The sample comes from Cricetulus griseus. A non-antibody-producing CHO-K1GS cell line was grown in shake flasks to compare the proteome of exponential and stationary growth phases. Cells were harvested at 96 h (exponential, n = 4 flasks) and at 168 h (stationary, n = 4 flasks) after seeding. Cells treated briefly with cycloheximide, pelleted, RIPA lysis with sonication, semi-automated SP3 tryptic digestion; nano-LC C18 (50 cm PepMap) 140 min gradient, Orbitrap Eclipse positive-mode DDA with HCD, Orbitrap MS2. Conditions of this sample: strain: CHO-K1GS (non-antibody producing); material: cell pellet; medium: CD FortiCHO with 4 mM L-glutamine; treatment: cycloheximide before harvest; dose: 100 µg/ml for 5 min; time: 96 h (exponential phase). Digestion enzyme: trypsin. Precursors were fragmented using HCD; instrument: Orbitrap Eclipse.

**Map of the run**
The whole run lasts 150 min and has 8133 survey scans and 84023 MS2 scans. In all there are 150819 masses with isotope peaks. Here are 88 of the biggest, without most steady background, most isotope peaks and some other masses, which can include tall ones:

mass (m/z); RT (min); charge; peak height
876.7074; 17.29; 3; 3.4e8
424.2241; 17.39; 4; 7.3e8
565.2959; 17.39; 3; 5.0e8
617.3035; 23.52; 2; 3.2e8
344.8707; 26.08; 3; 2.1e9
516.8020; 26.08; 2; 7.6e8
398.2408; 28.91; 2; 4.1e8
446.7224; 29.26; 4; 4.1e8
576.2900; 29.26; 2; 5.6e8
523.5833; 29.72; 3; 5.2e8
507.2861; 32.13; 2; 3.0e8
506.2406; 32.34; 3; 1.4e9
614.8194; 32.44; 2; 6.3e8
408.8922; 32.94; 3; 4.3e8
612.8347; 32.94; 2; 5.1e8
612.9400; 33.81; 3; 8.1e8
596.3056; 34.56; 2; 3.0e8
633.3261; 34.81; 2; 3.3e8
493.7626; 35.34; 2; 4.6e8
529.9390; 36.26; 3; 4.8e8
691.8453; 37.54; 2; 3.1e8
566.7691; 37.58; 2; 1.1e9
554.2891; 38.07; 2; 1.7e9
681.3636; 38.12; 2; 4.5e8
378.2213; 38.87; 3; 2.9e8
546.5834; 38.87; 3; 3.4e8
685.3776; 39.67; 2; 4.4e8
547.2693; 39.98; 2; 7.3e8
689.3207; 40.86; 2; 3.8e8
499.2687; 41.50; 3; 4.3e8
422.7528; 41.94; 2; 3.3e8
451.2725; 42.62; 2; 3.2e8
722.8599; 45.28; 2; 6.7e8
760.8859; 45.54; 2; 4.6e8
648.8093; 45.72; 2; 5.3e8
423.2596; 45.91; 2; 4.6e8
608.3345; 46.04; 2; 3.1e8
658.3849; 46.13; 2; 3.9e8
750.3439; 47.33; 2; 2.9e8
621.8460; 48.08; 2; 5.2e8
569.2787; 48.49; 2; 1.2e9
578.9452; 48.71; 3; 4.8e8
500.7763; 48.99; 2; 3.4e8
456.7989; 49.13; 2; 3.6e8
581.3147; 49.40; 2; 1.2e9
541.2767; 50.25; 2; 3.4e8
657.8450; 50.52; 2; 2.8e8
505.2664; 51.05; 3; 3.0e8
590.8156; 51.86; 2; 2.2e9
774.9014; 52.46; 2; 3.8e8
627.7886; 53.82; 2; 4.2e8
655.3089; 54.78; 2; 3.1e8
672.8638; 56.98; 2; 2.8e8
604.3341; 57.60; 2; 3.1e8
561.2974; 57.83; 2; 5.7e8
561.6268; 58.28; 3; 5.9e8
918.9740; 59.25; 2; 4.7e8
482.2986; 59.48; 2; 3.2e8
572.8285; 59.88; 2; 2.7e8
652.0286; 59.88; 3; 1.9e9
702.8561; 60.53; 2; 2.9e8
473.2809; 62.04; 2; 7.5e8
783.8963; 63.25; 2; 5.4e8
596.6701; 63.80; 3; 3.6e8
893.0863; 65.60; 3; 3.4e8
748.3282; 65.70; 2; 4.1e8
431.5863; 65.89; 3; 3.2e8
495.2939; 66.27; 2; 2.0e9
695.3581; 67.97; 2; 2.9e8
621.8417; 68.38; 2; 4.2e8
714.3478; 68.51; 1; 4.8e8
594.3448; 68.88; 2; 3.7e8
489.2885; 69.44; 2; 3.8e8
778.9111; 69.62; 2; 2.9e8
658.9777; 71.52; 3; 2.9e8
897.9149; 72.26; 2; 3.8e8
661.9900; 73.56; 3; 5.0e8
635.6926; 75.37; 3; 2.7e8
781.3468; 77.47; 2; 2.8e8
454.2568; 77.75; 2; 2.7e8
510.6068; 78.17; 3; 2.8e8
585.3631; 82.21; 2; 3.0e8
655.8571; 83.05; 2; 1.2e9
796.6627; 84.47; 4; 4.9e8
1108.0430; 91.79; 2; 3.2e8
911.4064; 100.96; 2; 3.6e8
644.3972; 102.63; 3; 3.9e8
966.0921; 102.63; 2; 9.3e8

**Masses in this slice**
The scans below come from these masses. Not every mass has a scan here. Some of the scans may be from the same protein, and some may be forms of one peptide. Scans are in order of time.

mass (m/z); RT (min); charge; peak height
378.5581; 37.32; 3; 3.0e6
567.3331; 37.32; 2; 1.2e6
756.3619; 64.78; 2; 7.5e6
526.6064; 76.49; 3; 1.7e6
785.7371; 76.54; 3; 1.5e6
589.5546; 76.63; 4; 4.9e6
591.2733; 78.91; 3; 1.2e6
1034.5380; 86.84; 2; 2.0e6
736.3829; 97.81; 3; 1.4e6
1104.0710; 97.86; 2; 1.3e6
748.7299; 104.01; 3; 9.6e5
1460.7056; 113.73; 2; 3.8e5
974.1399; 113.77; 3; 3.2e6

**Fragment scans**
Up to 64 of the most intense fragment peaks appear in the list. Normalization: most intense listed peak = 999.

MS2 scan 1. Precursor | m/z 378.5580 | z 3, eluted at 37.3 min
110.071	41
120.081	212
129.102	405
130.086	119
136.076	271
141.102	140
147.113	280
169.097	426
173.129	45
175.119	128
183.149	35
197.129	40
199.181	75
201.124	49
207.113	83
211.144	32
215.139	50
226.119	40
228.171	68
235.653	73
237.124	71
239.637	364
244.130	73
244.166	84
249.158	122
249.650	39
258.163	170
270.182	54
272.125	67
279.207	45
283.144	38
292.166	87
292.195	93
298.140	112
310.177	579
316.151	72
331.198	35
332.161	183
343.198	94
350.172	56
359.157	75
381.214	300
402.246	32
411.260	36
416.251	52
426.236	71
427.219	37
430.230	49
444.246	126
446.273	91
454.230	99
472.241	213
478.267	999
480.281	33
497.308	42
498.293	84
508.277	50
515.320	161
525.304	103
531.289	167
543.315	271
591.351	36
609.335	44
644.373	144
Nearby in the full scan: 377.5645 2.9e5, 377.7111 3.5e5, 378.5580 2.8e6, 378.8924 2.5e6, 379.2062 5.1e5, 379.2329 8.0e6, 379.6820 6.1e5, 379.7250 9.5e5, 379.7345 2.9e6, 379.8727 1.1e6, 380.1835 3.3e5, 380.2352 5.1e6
Annotation:
147.113  y1
310.177  y2
381.214  y3
478.267  y4
239.637  y4^2
591.351  y5
228.171  b2
343.198  b3
430.230  b4
543.315  b5
129.102  y1-H2O
130.086  y1-NH3
292.166  y2-H2O
211.144  b2-NH3
525.304  b5-H2O
515.320  a5
141.102  int PA-CO
169.097  int PA
173.129  int SI-CO
201.124  int SI
244.130  int KD
298.140  int DSI-H2O
316.151  int DSI
332.161  int PAY
411.260  int SILP
444.246  int KDSI
136.076  immonium Y
Hits:
* VKDSILPAYK	99%
Source protein: Large ribosomal subunit protein uL3m (Mrpl3, A0A8C2MBR8)

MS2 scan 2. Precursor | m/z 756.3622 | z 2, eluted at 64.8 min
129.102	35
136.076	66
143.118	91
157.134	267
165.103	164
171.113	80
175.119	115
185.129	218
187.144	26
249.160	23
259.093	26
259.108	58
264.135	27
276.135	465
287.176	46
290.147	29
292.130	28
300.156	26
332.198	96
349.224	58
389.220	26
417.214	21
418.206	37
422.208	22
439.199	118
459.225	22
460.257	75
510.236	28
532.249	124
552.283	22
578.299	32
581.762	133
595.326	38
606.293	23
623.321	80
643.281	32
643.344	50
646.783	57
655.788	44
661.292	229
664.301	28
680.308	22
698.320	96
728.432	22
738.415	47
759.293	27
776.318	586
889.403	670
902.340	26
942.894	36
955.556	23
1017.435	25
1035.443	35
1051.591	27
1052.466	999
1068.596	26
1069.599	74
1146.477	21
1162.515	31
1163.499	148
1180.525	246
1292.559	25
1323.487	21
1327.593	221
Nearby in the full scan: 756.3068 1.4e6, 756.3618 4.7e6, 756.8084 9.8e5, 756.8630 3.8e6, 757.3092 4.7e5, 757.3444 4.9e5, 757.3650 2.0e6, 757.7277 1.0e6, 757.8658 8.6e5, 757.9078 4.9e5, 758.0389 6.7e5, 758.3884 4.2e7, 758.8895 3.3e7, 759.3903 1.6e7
Annotation:
175.119  y1
290.147  y2
418.206  y3
532.249  y4
661.292  y5
776.318  y6
889.403  y7
1052.466  y8
1180.525  y9
1327.593  y10
664.301  y10^2
185.129  b2
332.198  b3
460.257  b4
623.321  b5
643.281  y5-H2O
759.293  y6-NH3
1035.443  y8-NH3
1162.515  y9-H2O
1163.499  y9-NH3
581.762  y9-H2O^2
655.788  y10-NH3^2
606.293  b5-NH3
157.134  a2
595.326  a5
264.135  int QY-CO
276.135  int FQ
292.130  int QY
389.220  int IFQ
439.199  int FQY
552.283  int IFQY
136.076  immonium Y
Hits:
* AIFQYIDENQDR	99%
Source protein: Cytosolic non-specific dipeptidase (Cndp2, G3I692)

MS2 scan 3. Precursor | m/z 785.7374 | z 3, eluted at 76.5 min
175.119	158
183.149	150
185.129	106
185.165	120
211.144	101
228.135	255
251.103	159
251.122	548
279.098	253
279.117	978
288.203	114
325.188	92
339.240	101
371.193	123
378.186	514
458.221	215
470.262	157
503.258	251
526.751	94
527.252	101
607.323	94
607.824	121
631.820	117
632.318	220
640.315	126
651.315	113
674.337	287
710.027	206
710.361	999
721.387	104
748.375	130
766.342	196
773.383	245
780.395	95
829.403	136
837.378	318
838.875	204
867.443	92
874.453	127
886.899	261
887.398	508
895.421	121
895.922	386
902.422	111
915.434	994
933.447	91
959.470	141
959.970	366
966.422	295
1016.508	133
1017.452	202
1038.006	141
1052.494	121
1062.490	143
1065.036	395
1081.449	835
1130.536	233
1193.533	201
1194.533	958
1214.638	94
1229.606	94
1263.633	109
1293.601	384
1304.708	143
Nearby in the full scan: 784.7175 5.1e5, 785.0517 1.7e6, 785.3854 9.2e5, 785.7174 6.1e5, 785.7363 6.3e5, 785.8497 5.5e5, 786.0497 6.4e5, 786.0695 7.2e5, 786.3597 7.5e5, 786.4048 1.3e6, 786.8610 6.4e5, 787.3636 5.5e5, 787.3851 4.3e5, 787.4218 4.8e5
Annotation:
175.119  y1
503.258  y5
915.434  y8
458.221  y8^2
1052.494  y9
526.751  y9^2
631.820  y11^2
773.383  y13^2
895.421  y15^2
959.470  y16^2
710.027  y18^3
228.135  b2
325.188  b3
339.240  int PLK
527.252  y9^2 isotope
Hits:
* LNPLKDEPWPLHPWEPGSSR	99%
Source protein: Large ribosomal subunit protein uL3m (Mrpl3, A0A8C2MBR8)

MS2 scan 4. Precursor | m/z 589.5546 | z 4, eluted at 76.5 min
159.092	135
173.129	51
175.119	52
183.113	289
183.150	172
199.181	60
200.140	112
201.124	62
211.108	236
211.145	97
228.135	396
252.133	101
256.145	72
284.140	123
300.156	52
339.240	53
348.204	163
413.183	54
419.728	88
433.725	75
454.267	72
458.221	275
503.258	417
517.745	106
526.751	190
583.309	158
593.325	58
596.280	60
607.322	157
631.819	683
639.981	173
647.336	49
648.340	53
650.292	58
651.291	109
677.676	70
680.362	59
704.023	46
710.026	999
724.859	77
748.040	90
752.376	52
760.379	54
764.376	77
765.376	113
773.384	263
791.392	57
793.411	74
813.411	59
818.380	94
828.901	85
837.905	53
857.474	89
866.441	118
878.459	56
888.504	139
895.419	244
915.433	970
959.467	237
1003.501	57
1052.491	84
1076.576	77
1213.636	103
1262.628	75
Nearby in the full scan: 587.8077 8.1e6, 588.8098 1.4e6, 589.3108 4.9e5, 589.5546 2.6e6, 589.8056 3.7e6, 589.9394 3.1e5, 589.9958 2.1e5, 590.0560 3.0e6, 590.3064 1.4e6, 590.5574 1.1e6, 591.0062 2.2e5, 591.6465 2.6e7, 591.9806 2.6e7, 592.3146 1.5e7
Same neutral mass as scan 3, in a different charge state and at about the same time. Recurring here: that scan's y8^2, y9, y9^2, y11^2, y13^2, y15^2, y16^2 and y18^3.
Annotation:
175.119  y1
503.258  y5
252.133  y5^2
818.380  y7
915.433  y8
458.221  y8^2
1052.491  y9
526.751  y9^2
1262.628  y11
631.819  y11^2
724.859  y12^2
773.384  y13^2
837.905  y14^2
895.419  y15^2
959.467  y16^2
639.981  y16^3
677.676  y17^3
710.026  y18^3
748.040  y19^3
228.135  b2
517.745  y9-H2O^2
764.376  y13-H2O^2
828.901  y14-H2O^2
211.108  b2-NH3
793.411  b7-NH3
200.140  a2
183.150  int PL-CO
211.145  int PL
256.145  int PW-CO
284.140  int PW
339.240  int PLK
348.204  int PLH
413.183  int EPW
454.267  int PLKD
583.309  int PLKDE
680.362  int PLKDEP
760.379  int PLHPWE
159.092  immonium W
Hits:
* LNPLKDEPWPLHPWEPGSSR	99%
Source protein: Large ribosomal subunit protein uL3m (Mrpl3, A0A8C2MBR8)

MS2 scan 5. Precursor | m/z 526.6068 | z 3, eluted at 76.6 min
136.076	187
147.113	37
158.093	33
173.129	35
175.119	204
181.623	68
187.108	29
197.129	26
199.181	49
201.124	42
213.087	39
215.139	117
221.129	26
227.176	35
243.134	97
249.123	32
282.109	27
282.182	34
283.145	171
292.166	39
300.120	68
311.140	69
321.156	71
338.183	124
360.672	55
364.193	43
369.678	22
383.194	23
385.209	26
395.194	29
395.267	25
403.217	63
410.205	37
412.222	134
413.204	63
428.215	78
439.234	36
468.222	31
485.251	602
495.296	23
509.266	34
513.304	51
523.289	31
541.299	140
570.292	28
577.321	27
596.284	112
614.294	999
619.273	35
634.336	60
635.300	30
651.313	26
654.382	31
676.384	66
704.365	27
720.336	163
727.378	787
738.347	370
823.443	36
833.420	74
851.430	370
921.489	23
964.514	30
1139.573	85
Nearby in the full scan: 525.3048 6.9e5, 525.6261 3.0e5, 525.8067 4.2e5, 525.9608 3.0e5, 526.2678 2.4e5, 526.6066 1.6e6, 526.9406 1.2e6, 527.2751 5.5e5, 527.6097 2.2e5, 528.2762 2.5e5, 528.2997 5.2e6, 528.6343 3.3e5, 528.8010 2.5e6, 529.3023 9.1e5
Annotation:
175.119  y1
338.183  y2
485.251  y3
614.294  y4
727.378  y5
364.193  y5^2
1139.573  y9
570.292  y9^2
634.336  y10^2
311.140  b2
439.234  b3
651.313  b5
738.347  b6
369.678  b6^2
851.430  b7
964.514  b8
158.093  y1-NH3
321.156  y2-NH3
468.222  y3-NH3
596.284  y4-H2O
823.443  y6-NH3
412.222  y6-NH3^2
720.336  b6-H2O
360.672  b6-H2O^2
833.420  b7-H2O
283.145  a2
173.129  int SI-CO
199.181  int IL-CO
201.124  int SI
213.087  int PD
215.139  int LE-CO
227.176  int IL
243.134  int LE
282.109  int PDS-H2O
292.166  int YK
300.120  int PDS
413.204  int PDSI
428.215  int KPDS
136.076  immonium Y
Hits:
* FYKPDSILEFYR	99%
Source protein: Large ribosomal subunit protein uL3m (Mrpl3, A0A8C2MBR8)

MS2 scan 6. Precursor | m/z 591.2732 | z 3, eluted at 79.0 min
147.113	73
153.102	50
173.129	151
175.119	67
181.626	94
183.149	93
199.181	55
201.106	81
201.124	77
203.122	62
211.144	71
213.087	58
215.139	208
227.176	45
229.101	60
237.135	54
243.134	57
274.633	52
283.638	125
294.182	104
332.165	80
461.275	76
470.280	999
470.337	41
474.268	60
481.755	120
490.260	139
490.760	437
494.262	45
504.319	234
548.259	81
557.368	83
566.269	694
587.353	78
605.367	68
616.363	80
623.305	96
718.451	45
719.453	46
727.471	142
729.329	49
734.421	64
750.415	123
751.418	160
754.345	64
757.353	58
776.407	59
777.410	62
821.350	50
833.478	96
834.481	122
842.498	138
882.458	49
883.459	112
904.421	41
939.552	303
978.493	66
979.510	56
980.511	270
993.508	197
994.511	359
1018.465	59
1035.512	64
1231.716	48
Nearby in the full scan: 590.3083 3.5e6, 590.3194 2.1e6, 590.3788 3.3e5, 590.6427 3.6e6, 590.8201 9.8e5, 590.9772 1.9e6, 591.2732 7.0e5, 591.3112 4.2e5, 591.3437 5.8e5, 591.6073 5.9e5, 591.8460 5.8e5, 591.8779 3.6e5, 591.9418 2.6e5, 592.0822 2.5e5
Annotation:
147.113  y1
494.262  y4
623.305  y5
754.345  y6
757.353  b6
904.421  b7
1018.465  b8
201.124  y2-NH3
821.350  y13-NH3^2
Hits:
* LYDHIDFNMEEFAK	90%
Source protein: Cytosolic non-specific dipeptidase (Cndp2, G3I692)
Likely also present: HVNTNPLC(cam)DLTPIFK, 3+, precursor 590.31. Ions: b2 237.135, y2 294.182, y4 504.319, b5 566.269, y5 605.367, y6 718.451, b7 776.407, y7 833.478, y8 993.508

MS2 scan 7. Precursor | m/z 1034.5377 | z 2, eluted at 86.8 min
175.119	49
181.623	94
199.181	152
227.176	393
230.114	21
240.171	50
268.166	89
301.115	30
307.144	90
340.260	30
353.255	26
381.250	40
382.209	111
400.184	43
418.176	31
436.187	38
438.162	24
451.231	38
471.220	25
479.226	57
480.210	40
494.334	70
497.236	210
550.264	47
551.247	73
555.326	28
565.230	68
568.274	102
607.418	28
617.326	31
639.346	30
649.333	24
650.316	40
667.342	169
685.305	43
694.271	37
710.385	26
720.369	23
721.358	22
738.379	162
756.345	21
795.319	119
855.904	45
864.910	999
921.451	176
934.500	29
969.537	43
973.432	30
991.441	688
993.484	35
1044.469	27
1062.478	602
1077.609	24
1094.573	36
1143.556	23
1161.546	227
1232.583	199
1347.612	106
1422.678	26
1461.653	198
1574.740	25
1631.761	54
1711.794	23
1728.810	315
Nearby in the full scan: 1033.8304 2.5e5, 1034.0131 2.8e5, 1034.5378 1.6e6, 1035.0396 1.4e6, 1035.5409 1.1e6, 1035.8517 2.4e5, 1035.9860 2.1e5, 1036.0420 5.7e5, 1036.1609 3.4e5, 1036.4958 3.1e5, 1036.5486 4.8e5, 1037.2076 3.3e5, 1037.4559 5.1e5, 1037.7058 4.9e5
Annotation:
307.144  y2
436.187  y3
565.230  y4
694.271  y5
795.319  y6
991.441  y8
1062.478  y9
1161.546  y10
1232.583  y11
1347.612  y12
1461.653  y13
1574.740  y14
1631.761  y15
1728.810  y16
864.910  y16^2
921.451  y17^2
227.176  b2
340.260  b3
494.334  b5
607.418  b6
418.176  y3-H2O
973.432  y8-H2O
1044.469  y9-H2O
1711.794  y16-NH3
855.904  y16-H2O^2
199.181  a2
268.166  int IPG
301.115  int NDA
381.250  int LIPG
382.209  int PGIN
400.184  int GIND
497.236  int PGIND
568.274  int PGINDA
685.305  int PVTEEE
Hits:
* ILIPGINDAVAPVTEEEC(cam)K	99%
Source protein: Cytosolic non-specific dipeptidase (Cndp2, G3I692)

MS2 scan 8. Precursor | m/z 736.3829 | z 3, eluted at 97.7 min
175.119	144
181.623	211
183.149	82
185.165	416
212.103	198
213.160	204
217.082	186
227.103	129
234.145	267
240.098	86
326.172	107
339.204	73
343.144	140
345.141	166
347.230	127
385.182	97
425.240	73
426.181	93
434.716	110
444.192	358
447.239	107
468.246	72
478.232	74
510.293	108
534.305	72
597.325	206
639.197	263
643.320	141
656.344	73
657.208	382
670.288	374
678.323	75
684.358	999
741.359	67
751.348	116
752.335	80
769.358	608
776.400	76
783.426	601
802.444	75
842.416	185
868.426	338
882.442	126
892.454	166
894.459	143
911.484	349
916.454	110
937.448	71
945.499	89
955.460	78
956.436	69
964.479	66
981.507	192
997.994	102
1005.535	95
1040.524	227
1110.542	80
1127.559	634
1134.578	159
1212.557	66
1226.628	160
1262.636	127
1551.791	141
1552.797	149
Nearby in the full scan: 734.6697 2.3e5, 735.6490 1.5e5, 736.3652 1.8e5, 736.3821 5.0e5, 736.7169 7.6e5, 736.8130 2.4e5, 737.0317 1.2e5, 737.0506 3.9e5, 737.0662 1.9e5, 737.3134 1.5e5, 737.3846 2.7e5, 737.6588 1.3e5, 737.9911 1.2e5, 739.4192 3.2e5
Annotation:
234.145  y2
347.230  y3
510.293  y4
597.325  y5
684.358  y6
783.426  y7
911.484  y8
1040.524  y9
1127.559  y10
1226.628  y11
1551.791  y14
776.400  y14^2
997.994  y18^2
213.160  b2
656.344  b6
882.442  b8
981.507  b9
894.459  y8-NH3
447.239  y8-H2O^2
1110.542  y10-NH3
964.479  b9-NH3
185.165  a2
212.103  int PN
217.082  int SE
227.103  int PE
326.172  int PEV
343.144  int PNM
345.141  int SEQ
425.240  int PEVV
444.192  int PNMT
670.288  int PNMTPE
1552.797  y14 isotope
Hits:
* LVPNMTPEVVSEQVSSYLSK	99%
Source protein: Cytosolic non-specific dipeptidase (Cndp2, G3I692)

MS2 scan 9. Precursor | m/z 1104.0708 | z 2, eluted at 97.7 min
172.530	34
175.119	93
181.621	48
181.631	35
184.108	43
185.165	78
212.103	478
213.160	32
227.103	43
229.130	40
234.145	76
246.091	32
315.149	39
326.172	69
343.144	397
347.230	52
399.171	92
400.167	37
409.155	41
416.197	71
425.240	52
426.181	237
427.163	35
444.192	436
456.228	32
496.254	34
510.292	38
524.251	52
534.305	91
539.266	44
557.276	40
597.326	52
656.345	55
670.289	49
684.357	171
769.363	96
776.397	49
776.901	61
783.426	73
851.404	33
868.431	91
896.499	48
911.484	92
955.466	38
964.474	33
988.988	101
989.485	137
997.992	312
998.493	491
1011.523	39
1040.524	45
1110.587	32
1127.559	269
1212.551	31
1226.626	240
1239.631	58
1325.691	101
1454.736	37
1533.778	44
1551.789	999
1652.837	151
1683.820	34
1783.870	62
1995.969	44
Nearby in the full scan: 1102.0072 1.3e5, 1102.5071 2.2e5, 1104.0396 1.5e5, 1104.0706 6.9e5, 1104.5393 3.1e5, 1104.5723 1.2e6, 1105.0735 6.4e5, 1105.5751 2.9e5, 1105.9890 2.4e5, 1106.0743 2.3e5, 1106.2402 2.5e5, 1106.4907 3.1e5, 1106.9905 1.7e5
Same neutral mass as scan 8, at another charge and at about the same time. The peaks in common include scan 8's y7, y8, y9, y10, y11, y14, y14^2 and y18^2.
Annotation:
234.145  y2
347.230  y3
510.292  y4
597.326  y5
684.357  y6
783.426  y7
911.484  y8
1040.524  y9
1127.559  y10
1226.626  y11
1325.691  y12
1454.736  y13
1551.789  y14
776.397  y14^2
1652.837  y15
1783.870  y16
997.992  y18^2
213.160  b2
656.345  b6
1533.778  y14-H2O
988.988  y18-H2O^2
989.485  y18-NH3^2
964.474  b9-NH3
185.165  a2
184.108  int PN-CO
212.103  int PN
227.103  int PE
246.091  int NM
326.172  int PEV
343.144  int PNM
425.240  int PEVV
444.192  int PNMT
670.289  int PNMTPE
776.901  y14^2 isotope
998.493  y18^2 isotope
Hits:
* LVPNMTPEVVSEQVSSYLSK	99%
Source protein: Cytosolic non-specific dipeptidase (Cndp2, G3I692)

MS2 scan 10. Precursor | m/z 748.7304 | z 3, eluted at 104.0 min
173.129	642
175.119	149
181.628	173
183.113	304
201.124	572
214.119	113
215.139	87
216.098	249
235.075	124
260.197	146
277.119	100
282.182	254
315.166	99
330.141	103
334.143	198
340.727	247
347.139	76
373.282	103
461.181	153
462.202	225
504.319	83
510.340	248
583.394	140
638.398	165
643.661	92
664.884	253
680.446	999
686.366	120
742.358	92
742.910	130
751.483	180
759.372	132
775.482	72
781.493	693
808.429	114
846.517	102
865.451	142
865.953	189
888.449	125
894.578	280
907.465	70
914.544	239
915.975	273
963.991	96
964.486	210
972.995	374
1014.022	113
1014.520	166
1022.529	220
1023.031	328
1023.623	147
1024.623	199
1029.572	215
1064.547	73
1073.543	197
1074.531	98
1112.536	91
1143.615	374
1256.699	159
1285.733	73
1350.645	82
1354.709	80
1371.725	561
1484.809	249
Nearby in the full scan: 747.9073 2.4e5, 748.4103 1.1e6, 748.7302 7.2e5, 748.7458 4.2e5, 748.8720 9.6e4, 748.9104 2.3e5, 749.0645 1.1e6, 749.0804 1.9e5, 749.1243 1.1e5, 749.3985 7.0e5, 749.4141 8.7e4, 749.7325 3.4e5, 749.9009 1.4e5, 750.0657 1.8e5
Annotation:
260.197  y2
373.282  y3
510.340  y4
638.398  y5
751.483  y6
914.544  y7
1029.572  y8
1143.615  y9
1256.699  y10
1371.725  y11
686.366  y11^2
1484.809  y12
742.910  y12^2
808.429  y13^2
865.451  y14^2
915.975  y15^2
972.995  y16^2
1022.529  y17^2
201.124  b2
1354.709  y11-NH3
907.465  y15-NH3^2
963.991  y16-H2O^2
964.486  y16-NH3^2
1014.022  y17-NH3^2
1064.547  y18-NH3^2
183.113  b2-H2O
282.182  b3-H2O
742.358  b7-H2O
173.129  a2
214.119  int VN
216.098  int NT
315.166  int TVN
330.141  int NTN
347.139  int TNM
461.181  int NTNM
865.953  y14^2 isotope
1014.520  y17-NH3^2 isotope
1023.031  y17^2 isotope
Hits:
* VTVNTNMIDLNDYLQHILK	99%
Source protein: Coatomer subunit beta (Copb1, A0A8C2MCC1)
Likely also present: M(ox)SVQPTVSLGGFEITPPVVLR, 3+, precursor 748.41. Ions: y1 175.119, b2 235.075, b3 334.143, b4 462.202, y5 583.394, y6 680.446, b7 759.372, y7 781.493, y8 894.578, y9 1023.623

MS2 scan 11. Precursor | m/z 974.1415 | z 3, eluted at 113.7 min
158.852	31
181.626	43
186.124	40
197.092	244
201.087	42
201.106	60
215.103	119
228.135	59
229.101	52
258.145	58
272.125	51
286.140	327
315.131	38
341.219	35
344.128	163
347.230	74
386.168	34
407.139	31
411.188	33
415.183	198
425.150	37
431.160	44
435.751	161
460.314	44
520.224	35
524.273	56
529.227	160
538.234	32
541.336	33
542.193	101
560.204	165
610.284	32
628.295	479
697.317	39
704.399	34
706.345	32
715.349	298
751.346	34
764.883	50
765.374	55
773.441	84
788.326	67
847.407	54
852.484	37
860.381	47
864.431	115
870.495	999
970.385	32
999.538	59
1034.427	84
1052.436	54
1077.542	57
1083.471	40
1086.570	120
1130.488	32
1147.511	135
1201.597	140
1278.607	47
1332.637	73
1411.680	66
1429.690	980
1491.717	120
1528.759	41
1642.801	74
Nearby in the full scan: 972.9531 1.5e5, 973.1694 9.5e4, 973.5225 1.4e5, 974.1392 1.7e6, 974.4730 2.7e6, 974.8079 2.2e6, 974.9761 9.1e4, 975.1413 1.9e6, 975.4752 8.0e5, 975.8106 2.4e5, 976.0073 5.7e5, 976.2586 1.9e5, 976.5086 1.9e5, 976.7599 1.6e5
Annotation:
347.230  y3
460.314  y4
773.441  y7
870.495  y8
435.751  y8^2
999.538  y9
1086.570  y10
1201.597  y11
1332.637  y12
1429.690  y13
715.349  y13^2
1528.759  y14
764.883  y14^2
1642.801  y15
215.103  b2
286.140  b3
415.183  b4
529.227  b5
628.295  b6
788.326  b7
1052.436  b9
1278.607  b11
1491.717  b13
852.484  y8-H2O
1411.680  y13-H2O
706.345  y13-H2O^2
197.092  b2-H2O
610.284  b6-H2O
1034.427  b9-H2O
1147.511  b10-H2O
258.145  a3
201.087  int AE
201.106  int PM-CO
228.135  int IN
229.101  int PM
272.125  int AAE
315.131  int AEN
341.219  int LIN
344.128  int PMD
386.168  int AAEN
407.139  int C(cam)YT-H2O
411.188  int SEPP
425.150  int C(cam)YT
431.160  int PMDS
524.273  int PPSEI
538.234  int C(cam)YTL
560.204  int PMDSE
Hits:
* (ac)-TAAENVC(cam)YTLINVPMDSEPPSEISLK	99%
Source protein: Coatomer subunit beta (Copb1, A0A8C2MCC1)

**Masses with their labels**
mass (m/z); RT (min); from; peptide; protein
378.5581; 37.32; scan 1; VKDSILPAYK; Mrpl3
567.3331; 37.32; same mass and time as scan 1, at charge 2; VKDSILPAYK; Mrpl3
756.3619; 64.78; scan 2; AIFQYIDENQDR; Cndp2
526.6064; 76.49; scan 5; FYKPDSILEFYR; Mrpl3
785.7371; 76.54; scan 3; LNPLKDEPWPLHPWEPGSSR; Mrpl3
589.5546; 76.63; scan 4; LNPLKDEPWPLHPWEPGSSR; Mrpl3
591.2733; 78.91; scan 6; LYDHIDFNMEEFAK; Cndp2
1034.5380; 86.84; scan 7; ILIPGINDAVAPVTEEEC(cam)K; Cndp2
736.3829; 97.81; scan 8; LVPNMTPEVVSEQVSSYLSK; Cndp2
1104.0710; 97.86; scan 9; LVPNMTPEVVSEQVSSYLSK; Cndp2
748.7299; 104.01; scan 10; VTVNTNMIDLNDYLQHILK; Copb1
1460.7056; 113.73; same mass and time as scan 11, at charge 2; (ac)-TAAENVC(cam)YTLINVPMDSEPPSEISLK; Copb1
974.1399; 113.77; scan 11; (ac)-TAAENVC(cam)YTLINVPMDSEPPSEISLK; Copb1

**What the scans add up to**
- Scans 1, 3, 4 and 5: 3 peptides of Large ribosomal subunit protein uL3m (Mrpl3, A0A8C2MBR8). These scans cover residues 77-96, 155-166 and 299-308 of its 348 residues.
- Scans 2, 6, 7, 8 and 9: 4 peptides of Cytosolic non-specific dipeptidase (Cndp2, G3I692). These scans cover residues 6-17, 257-289 and 344-363 of its 475 residues.
- Scans 10 and 11: 2 peptides of Coatomer subunit beta (Copb1, A0A8C2MCC1). These scans cover residues 2-27 and 853-871 of its 953 residues.